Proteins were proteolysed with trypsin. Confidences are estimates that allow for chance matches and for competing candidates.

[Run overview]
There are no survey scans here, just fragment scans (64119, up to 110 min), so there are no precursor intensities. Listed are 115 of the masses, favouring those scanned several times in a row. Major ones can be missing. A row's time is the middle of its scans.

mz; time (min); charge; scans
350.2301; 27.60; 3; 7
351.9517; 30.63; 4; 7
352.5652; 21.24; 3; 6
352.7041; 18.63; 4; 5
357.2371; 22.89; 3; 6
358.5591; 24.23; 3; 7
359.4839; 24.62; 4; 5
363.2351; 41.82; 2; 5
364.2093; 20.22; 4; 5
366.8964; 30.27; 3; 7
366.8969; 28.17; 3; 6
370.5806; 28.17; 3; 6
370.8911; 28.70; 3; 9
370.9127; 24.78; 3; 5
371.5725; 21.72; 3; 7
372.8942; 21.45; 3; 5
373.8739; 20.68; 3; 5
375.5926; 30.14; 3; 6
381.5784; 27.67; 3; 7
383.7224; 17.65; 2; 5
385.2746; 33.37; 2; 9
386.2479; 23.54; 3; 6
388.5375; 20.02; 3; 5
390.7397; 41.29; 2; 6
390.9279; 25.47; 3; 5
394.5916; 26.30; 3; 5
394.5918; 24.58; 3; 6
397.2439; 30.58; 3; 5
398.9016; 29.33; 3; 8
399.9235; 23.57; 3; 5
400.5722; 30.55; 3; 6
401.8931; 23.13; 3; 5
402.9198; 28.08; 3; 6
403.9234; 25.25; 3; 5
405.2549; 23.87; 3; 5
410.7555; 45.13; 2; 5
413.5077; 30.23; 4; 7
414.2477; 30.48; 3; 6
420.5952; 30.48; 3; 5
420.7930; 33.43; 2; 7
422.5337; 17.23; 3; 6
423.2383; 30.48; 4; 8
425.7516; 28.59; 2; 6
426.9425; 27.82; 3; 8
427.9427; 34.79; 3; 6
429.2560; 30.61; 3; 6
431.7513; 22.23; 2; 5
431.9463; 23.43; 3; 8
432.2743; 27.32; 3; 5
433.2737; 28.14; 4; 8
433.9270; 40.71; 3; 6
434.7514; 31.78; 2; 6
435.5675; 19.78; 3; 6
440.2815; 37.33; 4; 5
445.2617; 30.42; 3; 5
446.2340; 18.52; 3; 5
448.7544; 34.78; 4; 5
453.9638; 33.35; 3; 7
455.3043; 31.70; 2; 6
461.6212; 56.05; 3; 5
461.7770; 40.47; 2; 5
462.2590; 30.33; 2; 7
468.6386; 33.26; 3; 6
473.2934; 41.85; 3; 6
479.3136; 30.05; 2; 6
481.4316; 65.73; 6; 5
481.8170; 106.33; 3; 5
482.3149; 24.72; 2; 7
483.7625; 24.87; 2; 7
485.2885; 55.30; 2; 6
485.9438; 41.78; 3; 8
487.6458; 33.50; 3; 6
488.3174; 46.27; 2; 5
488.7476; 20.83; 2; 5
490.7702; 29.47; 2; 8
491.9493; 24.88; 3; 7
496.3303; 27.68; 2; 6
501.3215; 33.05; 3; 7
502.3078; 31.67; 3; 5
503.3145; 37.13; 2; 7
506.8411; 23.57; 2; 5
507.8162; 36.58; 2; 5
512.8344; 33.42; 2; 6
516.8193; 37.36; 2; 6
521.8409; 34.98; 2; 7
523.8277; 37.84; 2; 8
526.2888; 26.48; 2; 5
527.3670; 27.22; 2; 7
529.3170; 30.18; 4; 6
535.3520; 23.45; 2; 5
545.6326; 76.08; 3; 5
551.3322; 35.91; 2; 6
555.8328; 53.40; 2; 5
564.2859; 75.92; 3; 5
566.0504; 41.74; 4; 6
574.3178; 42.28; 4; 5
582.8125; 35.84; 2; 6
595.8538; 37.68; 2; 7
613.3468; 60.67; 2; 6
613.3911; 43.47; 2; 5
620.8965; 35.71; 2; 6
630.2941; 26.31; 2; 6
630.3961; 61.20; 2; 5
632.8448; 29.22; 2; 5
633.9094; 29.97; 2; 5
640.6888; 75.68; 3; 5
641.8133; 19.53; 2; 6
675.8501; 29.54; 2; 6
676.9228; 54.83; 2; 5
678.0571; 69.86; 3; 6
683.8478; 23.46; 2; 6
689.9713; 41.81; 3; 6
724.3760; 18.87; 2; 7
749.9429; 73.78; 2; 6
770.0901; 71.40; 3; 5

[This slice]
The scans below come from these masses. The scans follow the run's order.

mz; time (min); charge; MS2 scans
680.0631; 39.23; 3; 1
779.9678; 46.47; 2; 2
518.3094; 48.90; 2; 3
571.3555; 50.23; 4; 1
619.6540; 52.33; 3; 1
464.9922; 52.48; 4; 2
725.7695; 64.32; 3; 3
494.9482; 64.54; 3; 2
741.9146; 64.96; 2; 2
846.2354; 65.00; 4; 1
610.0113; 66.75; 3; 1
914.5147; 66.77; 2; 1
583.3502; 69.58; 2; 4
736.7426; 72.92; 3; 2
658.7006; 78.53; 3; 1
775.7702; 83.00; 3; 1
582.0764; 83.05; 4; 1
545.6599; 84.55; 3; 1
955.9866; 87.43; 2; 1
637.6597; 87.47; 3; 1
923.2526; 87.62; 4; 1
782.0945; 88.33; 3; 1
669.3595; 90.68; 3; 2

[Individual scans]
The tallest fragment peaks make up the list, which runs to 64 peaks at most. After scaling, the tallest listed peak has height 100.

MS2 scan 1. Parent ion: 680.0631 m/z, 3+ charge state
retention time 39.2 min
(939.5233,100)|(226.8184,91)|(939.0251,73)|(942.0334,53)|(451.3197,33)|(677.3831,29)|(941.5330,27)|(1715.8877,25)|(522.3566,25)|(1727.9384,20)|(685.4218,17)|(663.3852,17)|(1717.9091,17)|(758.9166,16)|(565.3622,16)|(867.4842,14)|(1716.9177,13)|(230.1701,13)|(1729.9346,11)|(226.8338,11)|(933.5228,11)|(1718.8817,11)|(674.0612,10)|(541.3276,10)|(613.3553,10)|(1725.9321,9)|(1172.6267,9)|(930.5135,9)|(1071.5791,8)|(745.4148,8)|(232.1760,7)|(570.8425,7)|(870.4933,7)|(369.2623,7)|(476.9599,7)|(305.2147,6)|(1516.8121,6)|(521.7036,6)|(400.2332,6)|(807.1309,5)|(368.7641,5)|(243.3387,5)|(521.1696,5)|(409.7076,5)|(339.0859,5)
Peptide: (tmtpro)-K(tmtpro)Q(deam)TGGSGQYAK(tmtpro)
Conf.: very high
Interpreted peaks:
intact tag 305.2147
b1^2 369.2623
y1 451.3197
y2 522.3566
b5^2 541.3276
b7^2 613.3553
precursor-H2O^3 674.0612
b8^2 677.3831
y3 685.4218
b9^2 758.9166
y5 870.4933
y6-H2O 939.5233
y8 1071.5791
y9 1172.6267
b9 1516.8121

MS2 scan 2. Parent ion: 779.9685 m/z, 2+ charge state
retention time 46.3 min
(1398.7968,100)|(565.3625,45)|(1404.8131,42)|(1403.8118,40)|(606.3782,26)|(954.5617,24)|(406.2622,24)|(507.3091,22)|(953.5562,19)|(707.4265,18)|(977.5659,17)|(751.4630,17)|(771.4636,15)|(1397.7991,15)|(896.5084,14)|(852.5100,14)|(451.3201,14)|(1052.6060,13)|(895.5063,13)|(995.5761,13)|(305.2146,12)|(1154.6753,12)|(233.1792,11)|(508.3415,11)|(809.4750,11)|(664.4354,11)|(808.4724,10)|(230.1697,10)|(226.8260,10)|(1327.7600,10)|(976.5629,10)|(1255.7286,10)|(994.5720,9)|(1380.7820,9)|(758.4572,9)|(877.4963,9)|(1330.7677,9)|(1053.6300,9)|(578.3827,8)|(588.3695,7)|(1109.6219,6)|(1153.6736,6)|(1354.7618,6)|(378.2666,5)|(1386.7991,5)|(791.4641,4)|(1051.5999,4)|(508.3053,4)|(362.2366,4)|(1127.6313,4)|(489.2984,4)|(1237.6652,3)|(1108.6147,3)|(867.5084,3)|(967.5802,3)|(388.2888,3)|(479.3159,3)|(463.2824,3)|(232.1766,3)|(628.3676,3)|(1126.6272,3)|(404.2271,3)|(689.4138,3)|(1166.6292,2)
Peptide: (tmtpro)-TTVTTSVGGK(tmtpro)
Conf.: very high
Interpreted peaks:
intact tag 305.2146
a1 378.2666
b1 406.2622
y1 451.3201
a2 479.3159
b2-H2O 489.2984
b2 507.3091
y2 508.3415
y3 565.3625
a3 578.3827
b3-H2O 588.3695
b3 606.3782
y4 664.4354
b4-H2O 689.4138
b4 707.4265
y5 751.4630
b5 808.4724
y6 852.5100
a6 867.5084
b6-H2O 877.4963
b6 895.5063
b6 iso1 896.5084
y7 953.5562
b7-H2O 976.5629
b7 994.5720
b8 1051.5999
b9 1108.6147
y9 1153.6736

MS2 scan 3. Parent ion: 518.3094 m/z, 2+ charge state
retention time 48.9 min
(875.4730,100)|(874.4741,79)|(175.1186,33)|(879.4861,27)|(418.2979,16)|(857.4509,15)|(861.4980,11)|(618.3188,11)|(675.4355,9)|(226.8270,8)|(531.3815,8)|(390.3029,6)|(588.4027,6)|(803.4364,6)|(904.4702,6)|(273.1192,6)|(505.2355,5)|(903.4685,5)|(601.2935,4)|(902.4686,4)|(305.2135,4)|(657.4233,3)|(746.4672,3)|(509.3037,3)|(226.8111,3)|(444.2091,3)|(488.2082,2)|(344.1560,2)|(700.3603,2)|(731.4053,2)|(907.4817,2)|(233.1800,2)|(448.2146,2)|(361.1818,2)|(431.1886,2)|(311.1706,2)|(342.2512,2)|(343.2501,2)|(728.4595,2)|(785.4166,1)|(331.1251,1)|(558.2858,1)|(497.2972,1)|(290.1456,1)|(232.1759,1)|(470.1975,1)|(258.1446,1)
Peptide: (tmtpro)-ILGSADR
Conf.: very high
Interpreted peaks:
y1 175.1186
int LGS 258.1446
y2-NH3 273.1192
y2 290.1456
intact tag 305.2135
int GSAD 331.1251
y3-NH3 344.1560
y3 361.1818
a1 390.3029
b1 418.2979
y4-NH3 431.1886
y4 448.2146
y5-NH3 488.2082
y5 505.2355
precursor-H2O^2 509.3037
b2 531.3815
b3 588.4027
y6-NH3 601.2935
y6 618.3188
b4-H2O 657.4233
b4 675.4355
b5-H2O 728.4595
b5 746.4672
b6 861.4980

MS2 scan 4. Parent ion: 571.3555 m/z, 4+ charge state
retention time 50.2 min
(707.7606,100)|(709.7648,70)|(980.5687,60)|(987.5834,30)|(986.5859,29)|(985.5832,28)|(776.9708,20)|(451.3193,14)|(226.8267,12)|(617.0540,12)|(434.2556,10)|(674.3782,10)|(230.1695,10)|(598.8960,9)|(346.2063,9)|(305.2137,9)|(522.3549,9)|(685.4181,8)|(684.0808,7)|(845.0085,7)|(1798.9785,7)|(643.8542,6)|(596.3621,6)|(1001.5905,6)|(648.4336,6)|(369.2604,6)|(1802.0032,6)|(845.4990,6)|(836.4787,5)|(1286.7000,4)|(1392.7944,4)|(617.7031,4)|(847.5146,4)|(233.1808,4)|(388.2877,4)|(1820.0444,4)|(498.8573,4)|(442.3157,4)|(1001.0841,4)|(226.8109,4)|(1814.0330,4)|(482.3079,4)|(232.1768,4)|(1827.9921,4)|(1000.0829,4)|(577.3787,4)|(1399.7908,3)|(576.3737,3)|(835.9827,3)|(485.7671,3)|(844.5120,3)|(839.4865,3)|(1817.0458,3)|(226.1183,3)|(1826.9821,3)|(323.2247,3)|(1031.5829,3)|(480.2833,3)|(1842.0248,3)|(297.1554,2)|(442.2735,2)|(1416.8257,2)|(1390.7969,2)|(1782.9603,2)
Peptide: (tmtpro)-ETRPQAVAELK(tmtpro)K(tmtpro)
Conf.: very high
Interpreted peaks:
intact tag 305.2137
b3^2 346.2063
b1 434.2556
y2^2 442.3157
y1 451.3193
b6-NH3^2 485.7671
y3^2 498.8573
y5^2 598.8960
y11^3 617.0540
b9^2 643.8542
y6^2 648.4336
b3-NH3 674.3782
b9 1286.7000
b10 1399.7908

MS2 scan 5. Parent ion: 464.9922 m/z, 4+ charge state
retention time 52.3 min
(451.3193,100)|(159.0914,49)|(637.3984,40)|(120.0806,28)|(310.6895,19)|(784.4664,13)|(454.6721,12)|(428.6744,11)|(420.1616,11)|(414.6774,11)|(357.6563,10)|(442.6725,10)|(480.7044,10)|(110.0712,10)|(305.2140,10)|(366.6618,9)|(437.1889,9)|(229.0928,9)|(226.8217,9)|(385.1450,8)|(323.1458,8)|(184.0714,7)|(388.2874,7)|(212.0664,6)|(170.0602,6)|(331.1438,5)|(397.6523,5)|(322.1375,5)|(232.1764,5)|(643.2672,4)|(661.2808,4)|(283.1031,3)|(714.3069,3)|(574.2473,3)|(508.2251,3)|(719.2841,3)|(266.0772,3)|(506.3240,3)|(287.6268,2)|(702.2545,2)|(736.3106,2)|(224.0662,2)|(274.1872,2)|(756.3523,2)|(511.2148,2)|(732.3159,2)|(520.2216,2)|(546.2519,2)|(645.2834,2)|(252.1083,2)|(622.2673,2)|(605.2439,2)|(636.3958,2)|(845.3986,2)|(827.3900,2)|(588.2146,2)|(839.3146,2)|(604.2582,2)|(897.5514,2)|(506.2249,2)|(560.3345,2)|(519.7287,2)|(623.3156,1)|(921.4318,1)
Peptide: NNAGGHANHSLFWK(tmtpro)
Conf.: very high
Interpreted peaks:
imm. H 110.0712
imm. F 120.0806
imm. W 159.0914
b2-NH3 212.0664
b2 229.0928
int NH 252.1083
b3-NH3 283.1031
intact tag 305.2140
y2-NH3^2 310.6895
int HAN 323.1458
b9-NH3^2 428.6744
b9^2 437.1889
y1 451.3193
b10^2 480.7044
b7-H2O 604.2582
b7-NH3 605.2439
b7 622.2673
y2 637.3984
b8-NH3 719.2841
b8 736.3106
y3 784.4664
y4 897.5514

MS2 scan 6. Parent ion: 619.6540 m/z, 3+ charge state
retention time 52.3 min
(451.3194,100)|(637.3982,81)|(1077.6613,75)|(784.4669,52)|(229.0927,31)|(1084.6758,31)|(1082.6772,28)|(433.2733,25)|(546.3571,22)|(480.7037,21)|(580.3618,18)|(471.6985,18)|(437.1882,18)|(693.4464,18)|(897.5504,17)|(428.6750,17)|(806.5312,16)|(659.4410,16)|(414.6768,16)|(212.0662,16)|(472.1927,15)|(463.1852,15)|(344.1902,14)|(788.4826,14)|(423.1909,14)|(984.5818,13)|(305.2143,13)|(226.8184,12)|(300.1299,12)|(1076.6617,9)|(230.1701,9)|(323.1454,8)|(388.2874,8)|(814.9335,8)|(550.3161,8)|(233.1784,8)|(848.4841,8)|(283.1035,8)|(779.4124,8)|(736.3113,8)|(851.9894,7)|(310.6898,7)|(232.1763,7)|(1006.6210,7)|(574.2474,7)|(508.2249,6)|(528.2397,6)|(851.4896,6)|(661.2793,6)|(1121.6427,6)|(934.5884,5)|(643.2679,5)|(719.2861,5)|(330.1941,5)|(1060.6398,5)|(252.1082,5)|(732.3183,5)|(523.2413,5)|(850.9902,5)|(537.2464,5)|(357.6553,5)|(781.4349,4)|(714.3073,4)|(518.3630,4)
The same neutral mass as scan 5, at another charge and at about the same time. Shared peaks include scan 5's b2, b8, b9^2, b10^2, y1, y2, y3 and y4.
Peptide: NNAGGHANHSLFWK(tmtpro)
Conf.: very high
Interpreted peaks:
b2-NH3 212.0662
b2 229.0927
int NH 252.1082
b3-NH3 283.1035
b3 300.1299
intact tag 305.2143
y2-NH3^2 310.6898
int HAN 323.1454
b9-NH3^2 428.6750
b9^2 437.1882
y1 451.3194
b10-H2O^2 471.6985
b10-NH3^2 472.1927
b10^2 480.7037
b11-H2O^2 528.2397
b11^2 537.2464
y2 637.3982
b8-NH3 719.2861
b8 736.3113
y11^2 779.4124
y3 784.4669
y12^2 814.9335
y4 897.5504
y5 984.5818
y6 1121.6427

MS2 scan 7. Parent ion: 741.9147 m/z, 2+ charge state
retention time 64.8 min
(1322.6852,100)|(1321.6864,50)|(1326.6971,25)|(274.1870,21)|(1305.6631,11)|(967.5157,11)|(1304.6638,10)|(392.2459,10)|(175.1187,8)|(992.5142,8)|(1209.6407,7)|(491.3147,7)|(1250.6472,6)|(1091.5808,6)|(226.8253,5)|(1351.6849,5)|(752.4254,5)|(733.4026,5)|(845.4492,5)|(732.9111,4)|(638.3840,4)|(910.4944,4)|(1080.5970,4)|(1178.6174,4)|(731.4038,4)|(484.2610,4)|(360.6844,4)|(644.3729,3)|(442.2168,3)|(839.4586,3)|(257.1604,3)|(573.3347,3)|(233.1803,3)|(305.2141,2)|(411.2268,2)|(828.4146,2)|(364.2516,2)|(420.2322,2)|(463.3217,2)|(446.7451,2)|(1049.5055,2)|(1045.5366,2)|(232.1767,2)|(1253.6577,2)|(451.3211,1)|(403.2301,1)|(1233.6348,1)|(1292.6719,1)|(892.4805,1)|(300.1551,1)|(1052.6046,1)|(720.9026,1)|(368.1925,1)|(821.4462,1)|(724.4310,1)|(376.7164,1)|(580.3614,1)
Peptide: (tmtpro)-SVFNSAGLEVR
Conf.: very high
Interpreted peaks:
y1 175.1187
y2-NH3 257.1604
y2 274.1870
int GLE 300.1551
intact tag 305.2141
a1 364.2516
b1 392.2459
y3 403.2301
a2 463.3217
b2 491.3147
y5 573.3347
b3 638.3840
y6 644.3729
a4 724.4310
y7 731.4038
precursor-H2O^2 732.9111
precursor-NH3^2 733.4026
b4 752.4254
b5-H2O 821.4462
y8-NH3 828.4146
b5 839.4586
y8 845.4492
b6-H2O 892.4805
b6 910.4944
b7 967.5157
y9 992.5142
a8 1052.6046
b8 1080.5970
y10 1091.5808
b9 1209.6407

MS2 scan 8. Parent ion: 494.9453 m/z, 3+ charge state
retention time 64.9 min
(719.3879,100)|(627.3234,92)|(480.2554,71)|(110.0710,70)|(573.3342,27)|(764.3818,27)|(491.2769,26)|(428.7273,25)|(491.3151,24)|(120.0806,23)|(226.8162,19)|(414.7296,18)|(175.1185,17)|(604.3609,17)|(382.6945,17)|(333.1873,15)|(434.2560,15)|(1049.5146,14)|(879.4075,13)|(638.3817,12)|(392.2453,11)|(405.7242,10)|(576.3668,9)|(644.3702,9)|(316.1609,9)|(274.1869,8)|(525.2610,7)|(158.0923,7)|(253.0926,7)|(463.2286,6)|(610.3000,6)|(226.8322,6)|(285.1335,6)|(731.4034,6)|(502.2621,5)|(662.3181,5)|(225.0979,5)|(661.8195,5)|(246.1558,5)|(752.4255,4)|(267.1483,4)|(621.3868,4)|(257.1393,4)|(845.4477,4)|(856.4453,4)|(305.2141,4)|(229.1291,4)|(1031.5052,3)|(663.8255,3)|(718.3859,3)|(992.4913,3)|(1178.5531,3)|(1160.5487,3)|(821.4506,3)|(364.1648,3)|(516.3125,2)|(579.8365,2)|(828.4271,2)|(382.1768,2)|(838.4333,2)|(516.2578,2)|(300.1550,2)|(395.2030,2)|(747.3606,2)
The same neutral mass as scan 7, in a different charge state and at about the same time. Recurring here: that scan's b3, b4, y1, y2, y5, y6, y7 and y8.
Peptide: (tmtpro)-SVFNSAGLEVR
Conf.: very high
Interpreted peaks:
imm. F 120.0806
y1-NH3 158.0923
y1 175.1185
y2 274.1869
intact tag 305.2141
b1 392.2453
b2 491.3151
y4 516.3125
y5 573.3342
b3 638.3817
y6 644.3702
y7 731.4034
b4 752.4255
b5-H2O 821.4506
y8-NH3 828.4271
y8 845.4477
Probable second peptide in the scan: (tmtpro)-EGLDHFFSAR, charge 3, m/z 494.93; its peaks: y2 246.1558, y3 333.1873, y4 480.2554, b2 491.2769, b3 604.3609, y5 627.3234, b4 719.3879, y6 764.3818, b5 856.4453, y7 879.4075, y8 992.4913, y9 1049.5146

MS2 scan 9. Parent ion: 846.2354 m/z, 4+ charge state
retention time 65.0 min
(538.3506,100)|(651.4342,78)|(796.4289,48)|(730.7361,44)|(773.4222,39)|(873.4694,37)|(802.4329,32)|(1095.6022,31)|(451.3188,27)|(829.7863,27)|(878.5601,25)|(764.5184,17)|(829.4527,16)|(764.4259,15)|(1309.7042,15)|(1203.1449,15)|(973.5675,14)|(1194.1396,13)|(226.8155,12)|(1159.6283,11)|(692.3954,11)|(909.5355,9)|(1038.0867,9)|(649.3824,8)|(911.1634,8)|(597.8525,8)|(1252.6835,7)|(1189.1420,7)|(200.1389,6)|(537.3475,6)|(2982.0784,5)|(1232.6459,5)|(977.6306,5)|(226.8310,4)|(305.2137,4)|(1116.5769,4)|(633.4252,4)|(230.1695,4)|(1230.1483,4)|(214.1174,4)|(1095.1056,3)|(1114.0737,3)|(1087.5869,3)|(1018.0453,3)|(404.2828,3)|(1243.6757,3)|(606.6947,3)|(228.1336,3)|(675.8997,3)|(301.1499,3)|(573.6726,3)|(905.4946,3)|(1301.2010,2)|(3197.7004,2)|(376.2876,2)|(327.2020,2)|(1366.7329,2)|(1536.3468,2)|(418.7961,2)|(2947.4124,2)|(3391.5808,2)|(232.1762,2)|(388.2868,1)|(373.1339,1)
Peptide: (tmtpro)-VK(tmtpro)NEDRLPASVQEDQSVNILSK(tmtpro)
Conf.: very high
Interpreted peaks:
int VQ-CO 200.1389
int VN 214.1174
int VQ 228.1336
int SVN 301.1499
intact tag 305.2137
int VNI 327.2020
int QED 373.1339
a1 376.2876
b1 404.2828
b2^2 418.7961
y1 451.3188
y2 538.3506
b10^3 573.6726
b5^2 597.8525
b11^3 606.6947
y3-H2O 633.4252
b12^3 649.3824
y3 651.4342
b6^2 675.8997
b13^3 692.3954
b14^3 730.7361
y4 764.5184
b15^3 773.4222
b16^3 802.4329
b18^3 873.4694
y5 878.5601
b11^2 909.5355
b19^3 911.1634
b12^2 973.5675
y6 977.6306
b13^2 1038.0867
b14^2 1095.6022
b15^2 1159.6283
b16-H2O^2 1194.1396
b16^2 1203.1449
b17-H2O^2 1243.6757
b17^2 1252.6835
b18^2 1309.7042

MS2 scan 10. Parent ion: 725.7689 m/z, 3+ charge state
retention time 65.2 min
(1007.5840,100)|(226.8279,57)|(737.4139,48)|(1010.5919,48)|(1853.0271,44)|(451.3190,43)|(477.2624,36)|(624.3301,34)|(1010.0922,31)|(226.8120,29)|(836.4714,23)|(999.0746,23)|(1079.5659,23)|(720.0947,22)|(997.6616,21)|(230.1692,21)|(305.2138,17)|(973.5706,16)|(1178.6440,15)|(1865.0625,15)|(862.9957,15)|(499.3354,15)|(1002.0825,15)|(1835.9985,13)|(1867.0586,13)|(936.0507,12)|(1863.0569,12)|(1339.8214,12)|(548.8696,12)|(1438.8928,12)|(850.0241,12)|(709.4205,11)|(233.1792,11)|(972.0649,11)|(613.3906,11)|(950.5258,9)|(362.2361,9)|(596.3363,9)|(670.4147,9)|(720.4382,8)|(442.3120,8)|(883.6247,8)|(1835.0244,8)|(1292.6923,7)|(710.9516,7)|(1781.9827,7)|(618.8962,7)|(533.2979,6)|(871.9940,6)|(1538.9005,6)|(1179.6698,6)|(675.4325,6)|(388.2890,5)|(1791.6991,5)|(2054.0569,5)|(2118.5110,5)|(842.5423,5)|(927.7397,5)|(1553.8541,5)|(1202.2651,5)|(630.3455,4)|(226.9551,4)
Peptide: (tmtpro)-GDFIVNQ(deam)VNK(tmtpro)K(tmtpro)
Conf.: very high
Interpreted peaks:
intact tag 305.2138
b1 362.2361
y2^2 442.3120
y1 451.3190
b2 477.2624
y3^2 499.3354
y4^2 548.8696
a3 596.3363
y5^2 613.3906
b3 624.3301
y6^2 670.4147
a4 709.4205
precursor-NH3^3 720.0947
b4 737.4139
y9^2 850.0241
b10^2 862.9957
y2 883.6247
b6 950.5258
y3 997.6616
b7 1079.5659
b8 1178.6440
b9 1292.6923
y6 1339.8214
y7 1438.8928

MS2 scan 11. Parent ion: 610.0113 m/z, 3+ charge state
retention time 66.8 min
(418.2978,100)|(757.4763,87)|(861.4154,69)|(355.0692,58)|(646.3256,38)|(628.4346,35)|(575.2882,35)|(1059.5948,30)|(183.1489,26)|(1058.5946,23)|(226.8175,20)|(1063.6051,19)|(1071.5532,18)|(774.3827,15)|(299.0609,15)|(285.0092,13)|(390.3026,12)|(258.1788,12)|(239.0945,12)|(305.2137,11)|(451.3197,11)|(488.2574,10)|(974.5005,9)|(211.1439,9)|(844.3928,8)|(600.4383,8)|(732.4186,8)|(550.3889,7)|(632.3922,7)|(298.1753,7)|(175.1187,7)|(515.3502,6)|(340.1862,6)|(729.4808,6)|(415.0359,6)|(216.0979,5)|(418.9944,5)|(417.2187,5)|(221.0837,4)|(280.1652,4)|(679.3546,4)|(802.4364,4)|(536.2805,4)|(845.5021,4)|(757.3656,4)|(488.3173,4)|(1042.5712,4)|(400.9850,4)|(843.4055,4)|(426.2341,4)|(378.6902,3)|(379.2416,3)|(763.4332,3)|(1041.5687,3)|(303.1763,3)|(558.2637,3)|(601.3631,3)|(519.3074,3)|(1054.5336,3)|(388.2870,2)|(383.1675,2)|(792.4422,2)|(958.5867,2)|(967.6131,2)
Peptide: (tmtpro)-LPIEPISQASANQR
Conf.: very high
Interpreted peaks:
y1 175.1187
int PI-CO 183.1489
int PI 211.1439
int SQ 216.0979
int PIS-H2O 280.1652
int PIS 298.1753
y2 303.1763
intact tag 305.2137
int PIE 340.1862
y7-H2O^2 378.6902
a1 390.3026
y3 417.2187
b1 418.2978
int PISQ 426.2341
y4 488.2574
b2 515.3502
y10^2 536.2805
y5-NH3 558.2637
y5 575.2882
a3 600.4383
b3 628.4346
y6 646.3256
a4 729.4808
b4 757.4763
y7 774.3827
y8-H2O 843.4055
y8-NH3 844.3928
y8 861.4154
b6 967.6131
y9 974.5005
y10-NH3 1054.5336
y10 1071.5532

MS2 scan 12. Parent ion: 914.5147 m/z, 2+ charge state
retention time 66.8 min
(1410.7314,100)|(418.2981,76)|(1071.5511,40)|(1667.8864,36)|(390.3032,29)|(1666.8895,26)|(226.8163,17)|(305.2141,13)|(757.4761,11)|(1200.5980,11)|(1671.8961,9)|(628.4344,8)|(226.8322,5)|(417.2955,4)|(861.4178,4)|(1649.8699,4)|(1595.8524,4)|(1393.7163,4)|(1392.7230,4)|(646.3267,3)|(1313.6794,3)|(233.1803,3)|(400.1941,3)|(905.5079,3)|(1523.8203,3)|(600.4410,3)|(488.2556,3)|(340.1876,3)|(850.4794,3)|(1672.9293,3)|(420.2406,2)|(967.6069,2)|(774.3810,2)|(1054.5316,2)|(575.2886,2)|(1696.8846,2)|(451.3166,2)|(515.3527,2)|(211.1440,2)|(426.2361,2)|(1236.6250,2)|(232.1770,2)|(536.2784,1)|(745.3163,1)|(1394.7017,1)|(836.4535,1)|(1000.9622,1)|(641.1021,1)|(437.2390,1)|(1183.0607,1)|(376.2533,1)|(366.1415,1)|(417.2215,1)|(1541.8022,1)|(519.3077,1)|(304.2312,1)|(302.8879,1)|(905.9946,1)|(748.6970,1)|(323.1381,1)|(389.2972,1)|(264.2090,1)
Same neutral mass as scan 11, at another charge and at about the same time. Recurring here: that scan's y3, y4, y5, y6, y7, y8, y10 and y10^2.
Peptide: (tmtpro)-LPIEPISQASANQR
Conf.: very high
Interpreted peaks:
int PI 211.1440
intact tag 305.2141
int PIE 340.1876
a1 390.3032
y3-NH3 400.1941
y3 417.2215
b1 418.2981
int PISQ 426.2361
int PIEP 437.2390
y4 488.2556
b2 515.3527
y10^2 536.2784
y5 575.2886
a3 600.4410
b3 628.4344
y6 646.3267
b4 757.4761
y7 774.3810
y8 861.4178
precursor-H2O^2 905.5079
precursor-NH3^2 905.9946
b6 967.6069
y10-NH3 1054.5316
y10 1071.5511
y11 1200.5980
y12 1313.6794
y13-H2O 1392.7230
y13-NH3 1393.7163
y13 1410.7314

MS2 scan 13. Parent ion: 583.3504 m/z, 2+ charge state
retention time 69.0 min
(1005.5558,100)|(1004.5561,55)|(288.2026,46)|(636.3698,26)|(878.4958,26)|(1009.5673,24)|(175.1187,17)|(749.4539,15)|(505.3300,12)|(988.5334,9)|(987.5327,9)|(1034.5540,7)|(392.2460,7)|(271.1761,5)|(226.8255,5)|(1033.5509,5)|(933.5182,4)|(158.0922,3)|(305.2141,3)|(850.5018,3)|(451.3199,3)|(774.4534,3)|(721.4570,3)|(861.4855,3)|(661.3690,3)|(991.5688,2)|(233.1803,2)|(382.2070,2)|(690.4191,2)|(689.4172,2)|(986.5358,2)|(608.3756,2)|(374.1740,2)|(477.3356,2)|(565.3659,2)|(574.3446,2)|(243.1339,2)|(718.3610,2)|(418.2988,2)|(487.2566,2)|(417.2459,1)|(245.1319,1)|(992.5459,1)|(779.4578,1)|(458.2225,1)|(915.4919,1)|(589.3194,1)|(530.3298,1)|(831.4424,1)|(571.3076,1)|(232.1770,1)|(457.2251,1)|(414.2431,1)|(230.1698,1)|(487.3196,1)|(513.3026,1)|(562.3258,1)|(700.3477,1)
Peptide: (tmtpro)-SIMIEIR
Conf.: very high
Interpreted peaks:
y1-NH3 158.0922
y1 175.1187
y2-NH3 271.1761
y2 288.2026
intact tag 305.2141
int MIE 374.1740
b1 392.2460
y3 417.2459
a2 477.3356
int IMIE 487.2566
b2-H2O 487.3196
b2 505.3300
y4-NH3 513.3026
y4 530.3298
precursor-H2O^2 574.3446
a3 608.3756
b3 636.3698
y5 661.3690
a4 721.4570
b4 749.4539
y6 774.4534
a5 850.5018
b5 878.4958

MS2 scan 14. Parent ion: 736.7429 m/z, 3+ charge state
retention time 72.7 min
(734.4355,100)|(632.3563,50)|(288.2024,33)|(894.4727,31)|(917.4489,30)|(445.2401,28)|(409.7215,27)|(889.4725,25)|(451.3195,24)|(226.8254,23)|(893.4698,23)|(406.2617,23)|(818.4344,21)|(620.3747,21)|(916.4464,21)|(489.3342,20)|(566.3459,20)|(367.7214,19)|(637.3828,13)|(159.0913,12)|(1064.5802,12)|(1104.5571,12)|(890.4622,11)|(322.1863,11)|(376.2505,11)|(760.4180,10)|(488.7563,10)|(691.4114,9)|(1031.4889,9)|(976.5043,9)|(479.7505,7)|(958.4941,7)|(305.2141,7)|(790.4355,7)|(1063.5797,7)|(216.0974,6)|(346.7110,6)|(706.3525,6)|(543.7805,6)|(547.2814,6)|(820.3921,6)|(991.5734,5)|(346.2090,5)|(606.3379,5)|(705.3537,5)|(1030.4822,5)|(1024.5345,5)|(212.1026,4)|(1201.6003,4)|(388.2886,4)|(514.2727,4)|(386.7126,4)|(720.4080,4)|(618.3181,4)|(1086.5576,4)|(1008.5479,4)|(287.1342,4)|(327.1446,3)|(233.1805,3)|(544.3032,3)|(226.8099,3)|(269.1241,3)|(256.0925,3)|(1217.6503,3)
Peptide: (tmtpro)-TPEWASQITGVPADK(tmtpro)
Conf.: very high
Interpreted peaks:
imm. W 159.0913
int SQ 216.0974
int ASQ-H2O 269.1241
int ASQ 287.1342
intact tag 305.2141
y4^2 367.7214
b1 406.2617
y1 451.3195
y2 566.3459
b3 632.3563
y3 637.3828
y4 734.4355
a4 790.4355
b4 818.4344
b5 889.4725
y14-NH3^2 893.4698
b6-H2O 958.4941
b6 976.5043
y7 991.5734
b7-H2O 1086.5576
b7 1104.5571
b8 1217.6503
Probable second peptide in the scan: (tmtpro)-AIMASDLGLNPNSAGSDIR, charge 3, m/z 736.05; its peaks: y2 288.2024, b2 489.3342, y5 547.2814, y6 618.3181, b3 620.3747, b4 691.4114, y7 705.3537, y9 916.4464, b8 1063.5797

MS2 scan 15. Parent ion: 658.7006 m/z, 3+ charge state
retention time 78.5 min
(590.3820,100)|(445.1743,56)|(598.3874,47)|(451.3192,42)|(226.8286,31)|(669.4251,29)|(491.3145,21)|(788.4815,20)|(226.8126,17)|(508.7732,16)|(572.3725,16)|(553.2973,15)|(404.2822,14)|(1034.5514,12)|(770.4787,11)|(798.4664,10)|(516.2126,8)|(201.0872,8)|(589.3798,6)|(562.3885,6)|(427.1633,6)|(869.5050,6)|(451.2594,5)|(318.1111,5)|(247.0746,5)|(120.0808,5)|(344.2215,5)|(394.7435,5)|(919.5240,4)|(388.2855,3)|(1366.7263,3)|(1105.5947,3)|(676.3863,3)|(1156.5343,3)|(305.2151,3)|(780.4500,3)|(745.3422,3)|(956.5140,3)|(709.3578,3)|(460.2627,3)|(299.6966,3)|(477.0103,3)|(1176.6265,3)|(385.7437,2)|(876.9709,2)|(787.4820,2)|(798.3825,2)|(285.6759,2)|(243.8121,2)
Peptide: (tmtpro)-VSVPTMDAAEAFK(tmtpro)
Conf.: very high
Interpreted peaks:
imm. F 120.0808
int AE 201.0872
int MD 247.0746
y2^2 299.6966
intact tag 305.2151
int MDA 318.1111
b1 404.2822
int PTMD 445.1743
y1 451.3192
b2 491.3145
int PTMDA 516.2126
a3 562.3885
b3-H2O 572.3725
b3 590.3820
y2 598.3874
y3 669.4251
b5-H2O 770.4787
y4-H2O 780.4500
b5 788.4815
y4 798.4664
y5 869.5050
b6 919.5240
b7 1034.5514
b8 1105.5947
b9 1176.6265

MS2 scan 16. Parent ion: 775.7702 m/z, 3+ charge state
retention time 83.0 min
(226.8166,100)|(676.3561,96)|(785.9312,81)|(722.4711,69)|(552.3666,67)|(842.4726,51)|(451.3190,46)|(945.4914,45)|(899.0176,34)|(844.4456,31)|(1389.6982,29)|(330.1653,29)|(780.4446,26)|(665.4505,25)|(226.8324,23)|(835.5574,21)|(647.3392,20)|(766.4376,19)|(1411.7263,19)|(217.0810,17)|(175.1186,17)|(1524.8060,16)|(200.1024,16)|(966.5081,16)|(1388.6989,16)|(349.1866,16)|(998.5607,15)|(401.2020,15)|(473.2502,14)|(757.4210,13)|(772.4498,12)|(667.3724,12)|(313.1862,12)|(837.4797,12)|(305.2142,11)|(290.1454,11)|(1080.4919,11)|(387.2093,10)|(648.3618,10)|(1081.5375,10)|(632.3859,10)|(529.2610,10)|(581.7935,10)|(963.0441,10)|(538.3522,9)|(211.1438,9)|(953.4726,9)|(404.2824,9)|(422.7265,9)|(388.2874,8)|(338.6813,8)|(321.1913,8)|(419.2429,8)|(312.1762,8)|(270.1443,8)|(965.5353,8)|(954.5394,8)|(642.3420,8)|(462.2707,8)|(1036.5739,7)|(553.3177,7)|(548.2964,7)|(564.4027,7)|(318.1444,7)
Peptide: TDIAQLLGK(tmtpro)DADNLLQHR
Conf.: high
Interpreted peaks:
y1 175.1186
b2 217.0810
intact tag 305.2142
y2 312.1762
int IAQ 313.1862
b3 330.1653
b4 401.2020
b5 529.2610
y4 553.3177
b6 642.3420
y10^2 757.4210
y6 780.4446
y11^2 785.9312
y12^2 842.4726
y13^2 899.0176
y14-NH3^2 954.5394
y14^2 963.0441
y8 966.5081
y15^2 998.5607
y9 1081.5375

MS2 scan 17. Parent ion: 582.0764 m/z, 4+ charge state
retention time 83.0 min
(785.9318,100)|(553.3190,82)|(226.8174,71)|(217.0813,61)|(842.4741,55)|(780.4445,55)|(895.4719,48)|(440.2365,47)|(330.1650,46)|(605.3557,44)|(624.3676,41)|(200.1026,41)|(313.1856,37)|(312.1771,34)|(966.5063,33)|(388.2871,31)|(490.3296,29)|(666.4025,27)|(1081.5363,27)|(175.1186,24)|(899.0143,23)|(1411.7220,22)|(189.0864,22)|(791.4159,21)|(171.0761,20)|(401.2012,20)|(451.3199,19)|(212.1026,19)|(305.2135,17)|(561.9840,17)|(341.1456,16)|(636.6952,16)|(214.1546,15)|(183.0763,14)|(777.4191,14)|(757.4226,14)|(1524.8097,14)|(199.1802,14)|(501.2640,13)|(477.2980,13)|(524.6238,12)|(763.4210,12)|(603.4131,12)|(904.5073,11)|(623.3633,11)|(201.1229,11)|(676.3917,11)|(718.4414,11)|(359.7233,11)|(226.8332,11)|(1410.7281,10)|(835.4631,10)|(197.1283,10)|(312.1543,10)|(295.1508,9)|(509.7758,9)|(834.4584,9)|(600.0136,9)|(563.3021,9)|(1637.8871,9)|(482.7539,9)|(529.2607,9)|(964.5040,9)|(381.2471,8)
The same neutral mass as scan 16, at another charge and at about the same time. Recurring here: that scan's y4, y6, y8, y9, y10^2, y11^2, y12^2 and y13^2.
Peptide: TDIAQLLGK(tmtpro)DADNLLQHR
Conf.: very high
Interpreted peaks:
y1 175.1186
a2 189.0864
int AQ 200.1026
b2 217.0813
y2-NH3 295.1508
intact tag 305.2135
b3-H2O 312.1543
y2 312.1771
int IAQ 313.1856
b3 330.1650
b4 401.2012
y3 440.2365
int GK(tmtpro) 490.3296
a5 501.2640
b5 529.2607
y4 553.3190
y12^3 561.9840
int LGK(tmtpro) 603.4131
int GK(tmtpro)D 605.3557
y5 666.4025
int GK(tmtpro)DA 676.3917
int LGK(tmtpro)D 718.4414
y10^2 757.4226
y6-NH3 763.4210
y11-NH3^2 777.4191
y6 780.4445
y11^2 785.9318
y12^2 842.4741
y7 895.4719
y13^2 899.0143
y8 966.5063
y9 1081.5363

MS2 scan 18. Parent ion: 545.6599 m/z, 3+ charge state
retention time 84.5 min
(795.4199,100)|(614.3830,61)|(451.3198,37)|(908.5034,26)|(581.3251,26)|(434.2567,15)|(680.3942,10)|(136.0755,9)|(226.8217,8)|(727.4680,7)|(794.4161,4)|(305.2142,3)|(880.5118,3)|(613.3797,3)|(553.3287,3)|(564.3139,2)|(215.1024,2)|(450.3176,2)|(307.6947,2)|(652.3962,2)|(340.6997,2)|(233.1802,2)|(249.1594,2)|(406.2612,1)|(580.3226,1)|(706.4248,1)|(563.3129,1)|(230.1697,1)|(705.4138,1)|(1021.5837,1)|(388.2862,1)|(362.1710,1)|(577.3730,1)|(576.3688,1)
Peptide: (tmtpro)-EFVDLIYK(tmtpro)
Conf.: very high
Interpreted peaks:
imm. Y 136.0755
int VD 215.1024
intact tag 305.2142
y2^2 307.6947
int FVD 362.1710
a1 406.2612
b1 434.2567
y1 451.3198
a2 553.3287
b2-H2O 563.3129
b2 581.3251
y2 614.3830
a3 652.3962
b3 680.3942
y3 727.4680
b4 795.4199
a5 880.5118
b5 908.5034
b6 1021.5837

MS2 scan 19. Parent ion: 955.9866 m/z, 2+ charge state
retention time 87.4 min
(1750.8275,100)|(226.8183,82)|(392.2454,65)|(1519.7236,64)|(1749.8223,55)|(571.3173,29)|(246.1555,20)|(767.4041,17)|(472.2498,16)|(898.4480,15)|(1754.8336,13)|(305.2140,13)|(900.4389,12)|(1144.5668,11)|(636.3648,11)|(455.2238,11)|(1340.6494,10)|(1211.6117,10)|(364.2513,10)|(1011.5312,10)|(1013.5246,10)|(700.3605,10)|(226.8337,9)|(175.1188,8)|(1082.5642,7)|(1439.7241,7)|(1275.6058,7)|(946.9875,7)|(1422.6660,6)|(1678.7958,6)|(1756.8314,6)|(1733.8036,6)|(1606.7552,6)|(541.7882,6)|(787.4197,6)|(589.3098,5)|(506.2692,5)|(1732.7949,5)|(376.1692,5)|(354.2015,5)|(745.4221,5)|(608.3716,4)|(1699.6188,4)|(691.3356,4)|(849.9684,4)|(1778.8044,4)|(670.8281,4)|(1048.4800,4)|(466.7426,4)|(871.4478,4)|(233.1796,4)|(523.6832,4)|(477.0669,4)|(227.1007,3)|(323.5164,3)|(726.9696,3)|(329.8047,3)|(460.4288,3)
Peptide: (tmtpro)-SPFMMLAEEVPEAR
Conf.: very high
Interpreted peaks:
y1 175.1188
int PE 227.1007
y2 246.1555
intact tag 305.2140
a1 364.2513
int PFM 376.1692
b1 392.2454
y4-NH3 455.2238
y4 472.2498
y5 571.3173
a3 608.3716
b3 636.3648
y6 700.3605
b4 767.4041
b5 898.4480
y8 900.4389
precursor-H2O^2 946.9875
b6 1011.5312
y9 1013.5246
b7 1082.5642
y10 1144.5668
b8 1211.6117
y11 1275.6058
b9 1340.6494
y12 1422.6660
b10 1439.7241
y13 1519.7236

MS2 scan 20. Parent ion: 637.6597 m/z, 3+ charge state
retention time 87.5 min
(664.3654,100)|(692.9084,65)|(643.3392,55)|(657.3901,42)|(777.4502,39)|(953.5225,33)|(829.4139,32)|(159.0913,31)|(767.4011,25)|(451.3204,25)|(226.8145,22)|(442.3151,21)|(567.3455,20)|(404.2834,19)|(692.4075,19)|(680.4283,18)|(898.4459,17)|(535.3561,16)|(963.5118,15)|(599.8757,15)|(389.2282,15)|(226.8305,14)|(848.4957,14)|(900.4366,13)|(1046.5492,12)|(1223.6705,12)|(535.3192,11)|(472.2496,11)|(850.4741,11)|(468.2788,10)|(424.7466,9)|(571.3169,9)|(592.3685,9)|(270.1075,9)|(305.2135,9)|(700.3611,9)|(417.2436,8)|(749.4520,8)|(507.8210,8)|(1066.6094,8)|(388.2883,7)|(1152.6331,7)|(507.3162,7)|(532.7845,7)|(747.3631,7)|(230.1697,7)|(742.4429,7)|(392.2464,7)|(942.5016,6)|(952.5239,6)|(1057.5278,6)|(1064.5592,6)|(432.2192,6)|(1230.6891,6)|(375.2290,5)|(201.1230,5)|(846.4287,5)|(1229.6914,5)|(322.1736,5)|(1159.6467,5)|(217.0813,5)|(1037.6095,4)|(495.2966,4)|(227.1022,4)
The same neutral mass as scan 19, in a different charge state and at about the same time. Recurring here: scan 19's b1, b4, b5, y4, y5, y6 and y8.
Peptide: (tmtpro)-SPFMMLAEEVPEAR
Conf.: high
Interpreted peaks:
intact tag 305.2135
b1 392.2464
y4 472.2496
y5 571.3169
y6 700.3611
b4 767.4011
y7 829.4139
b5 898.4459
y8 900.4366
b7-H2O 1064.5592

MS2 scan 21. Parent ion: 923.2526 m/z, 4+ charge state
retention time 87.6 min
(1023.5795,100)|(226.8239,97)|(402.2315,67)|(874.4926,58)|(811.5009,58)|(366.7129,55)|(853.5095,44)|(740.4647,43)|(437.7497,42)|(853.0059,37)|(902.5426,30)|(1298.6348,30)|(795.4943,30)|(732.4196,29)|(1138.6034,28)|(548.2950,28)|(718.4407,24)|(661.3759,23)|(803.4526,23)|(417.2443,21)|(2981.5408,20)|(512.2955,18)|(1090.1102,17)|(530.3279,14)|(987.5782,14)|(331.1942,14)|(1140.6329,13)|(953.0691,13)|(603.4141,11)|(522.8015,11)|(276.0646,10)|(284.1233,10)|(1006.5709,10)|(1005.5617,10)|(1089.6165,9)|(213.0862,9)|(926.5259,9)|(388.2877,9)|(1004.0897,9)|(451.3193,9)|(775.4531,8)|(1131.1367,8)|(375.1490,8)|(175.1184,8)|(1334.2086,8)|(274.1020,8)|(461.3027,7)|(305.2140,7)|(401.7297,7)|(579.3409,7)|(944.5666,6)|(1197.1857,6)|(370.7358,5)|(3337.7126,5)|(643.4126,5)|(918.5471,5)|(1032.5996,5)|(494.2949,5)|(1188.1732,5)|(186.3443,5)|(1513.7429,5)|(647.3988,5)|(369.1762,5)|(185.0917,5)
Peptide: (tmtpro)-AGDIAAAIGLK(tmtpro)DVTTGDTLC(cam)DPDAPIILER
Conf.: very high
Interpreted peaks:
y1 175.1184
int DP-CO 185.0917
int DP 213.0862
int TGD 274.1020
int C(cam)D 276.0646
int PDA 284.1233
intact tag 305.2140
y6^2 370.7358
int TTGD 375.1490
y3 417.2443
y9^2 512.2955
y4 530.3279
b3 548.2950
int GLK(tmtpro) 603.4141
y5 643.4126
int K(tmtpro)DV 647.3988
b4 661.3759
int GLK(tmtpro)D 718.4407
b5 732.4196
y6 740.4647
b11^2 795.4943
b6 803.4526
y7 811.5009
b12^2 853.0059
b12^2 iso1 853.5095
b7 874.4926
b13^2 902.5426
y8 926.5259
b14^2 953.0691
b8 987.5782
y9-H2O 1005.5617
y9-H2O iso1 1006.5709
y9 1023.5795
b17^2 1089.6165
b17^2 iso1 1090.1102
b18-H2O^2 1131.1367
y10 1138.6034
b19-NH3^2 1188.1732
y11 1298.6348
b21^2 1334.2086

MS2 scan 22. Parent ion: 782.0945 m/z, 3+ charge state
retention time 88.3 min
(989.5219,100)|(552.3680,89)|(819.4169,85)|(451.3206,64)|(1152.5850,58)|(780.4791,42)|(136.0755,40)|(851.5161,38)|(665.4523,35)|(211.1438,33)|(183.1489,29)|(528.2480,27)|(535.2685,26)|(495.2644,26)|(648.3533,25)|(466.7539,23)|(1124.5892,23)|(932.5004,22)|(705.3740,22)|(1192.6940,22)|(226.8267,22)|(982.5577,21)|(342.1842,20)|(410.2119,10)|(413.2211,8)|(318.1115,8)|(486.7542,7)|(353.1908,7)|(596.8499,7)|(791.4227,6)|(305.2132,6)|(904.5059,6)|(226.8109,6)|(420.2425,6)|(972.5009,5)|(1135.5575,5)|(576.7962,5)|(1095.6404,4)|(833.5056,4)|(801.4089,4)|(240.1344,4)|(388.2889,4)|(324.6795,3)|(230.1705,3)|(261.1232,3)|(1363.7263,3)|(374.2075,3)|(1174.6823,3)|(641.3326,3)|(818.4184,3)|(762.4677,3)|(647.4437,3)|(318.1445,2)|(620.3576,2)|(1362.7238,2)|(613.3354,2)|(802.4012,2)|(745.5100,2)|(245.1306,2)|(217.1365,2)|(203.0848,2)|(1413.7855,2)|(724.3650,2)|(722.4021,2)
Peptide: (tmtpro)-DDLGNLGYPLMADLTK(tmtpro)
Conf.: very high
Interpreted peaks:
imm. Y 136.0755
int PL-CO 183.1489
int MA 203.0848
int PL 211.1438
int LM-CO 217.1365
int LM 245.1306
int YP 261.1232
intact tag 305.2132
int MAD 318.1115
int GYP 318.1445
int PLM 342.1842
int YPL 374.2075
int PLMA 413.2211
b1 420.2425
y1 451.3206
int PLMAD 528.2480
b2 535.2685
y2 552.3680
y8^2 596.8499
a3 620.3576
int PLMADL 641.3326
y3-H2O 647.4437
b3 648.3533
y3 665.4523
b4 705.3740
y4-H2O 762.4677
y4 780.4791
a5 791.4227
b5-H2O 801.4089
b5 819.4169
y5-H2O 833.5056
y5 851.5161
a6 904.5059
b6 932.5004
b7-NH3 972.5009
y6 982.5577
b7 989.5219
y7 1095.6404
a8 1124.5892
b8-NH3 1135.5575
b8 1152.5850
y8-H2O 1174.6823
y8 1192.6940
b10 1362.7238
b10 iso1 1363.7263

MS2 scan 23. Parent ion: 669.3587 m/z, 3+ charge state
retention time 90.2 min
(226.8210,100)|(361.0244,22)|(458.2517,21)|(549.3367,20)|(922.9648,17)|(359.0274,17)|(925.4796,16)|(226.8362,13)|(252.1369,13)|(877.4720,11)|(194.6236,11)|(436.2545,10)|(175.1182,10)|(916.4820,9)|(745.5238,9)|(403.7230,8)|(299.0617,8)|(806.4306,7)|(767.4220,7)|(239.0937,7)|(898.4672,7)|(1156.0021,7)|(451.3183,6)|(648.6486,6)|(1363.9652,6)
Peptide: not identified

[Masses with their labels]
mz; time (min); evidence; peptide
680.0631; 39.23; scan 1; (tmtpro)-K(tmtpro)Q(deam)TGGSGQYAK(tmtpro)
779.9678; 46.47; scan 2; (tmtpro)-TTVTTSVGGK(tmtpro)
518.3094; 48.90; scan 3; (tmtpro)-ILGSADR
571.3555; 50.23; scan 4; (tmtpro)-ETRPQAVAELK(tmtpro)K(tmtpro)
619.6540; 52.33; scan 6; NNAGGHANHSLFWK(tmtpro)
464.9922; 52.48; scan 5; NNAGGHANHSLFWK(tmtpro)
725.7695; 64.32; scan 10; (tmtpro)-GDFIVNQ(deam)VNK(tmtpro)K(tmtpro)
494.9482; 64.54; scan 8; (tmtpro)-SVFNSAGLEVR
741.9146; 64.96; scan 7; (tmtpro)-SVFNSAGLEVR
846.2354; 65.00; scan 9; (tmtpro)-VK(tmtpro)NEDRLPASVQEDQSVNILSK(tmtpro)
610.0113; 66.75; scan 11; (tmtpro)-LPIEPISQASANQR
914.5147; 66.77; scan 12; (tmtpro)-LPIEPISQASANQR
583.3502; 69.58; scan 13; (tmtpro)-SIMIEIR
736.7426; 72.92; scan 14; (tmtpro)-TPEWASQITGVPADK(tmtpro)
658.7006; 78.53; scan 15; (tmtpro)-VSVPTMDAAEAFK(tmtpro)
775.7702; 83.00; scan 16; TDIAQLLGK(tmtpro)DADNLLQHR
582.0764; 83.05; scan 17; TDIAQLLGK(tmtpro)DADNLLQHR
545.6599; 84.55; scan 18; (tmtpro)-EFVDLIYK(tmtpro)
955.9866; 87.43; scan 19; (tmtpro)-SPFMMLAEEVPEAR
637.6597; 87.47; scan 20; (tmtpro)-SPFMMLAEEVPEAR
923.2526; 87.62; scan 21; (tmtpro)-AGDIAAAIGLK(tmtpro)DVTTGDTLC(cam)DPDAPIILER
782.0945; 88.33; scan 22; (tmtpro)-DDLGNLGYPLMADLTK(tmtpro)
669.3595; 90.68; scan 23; unknown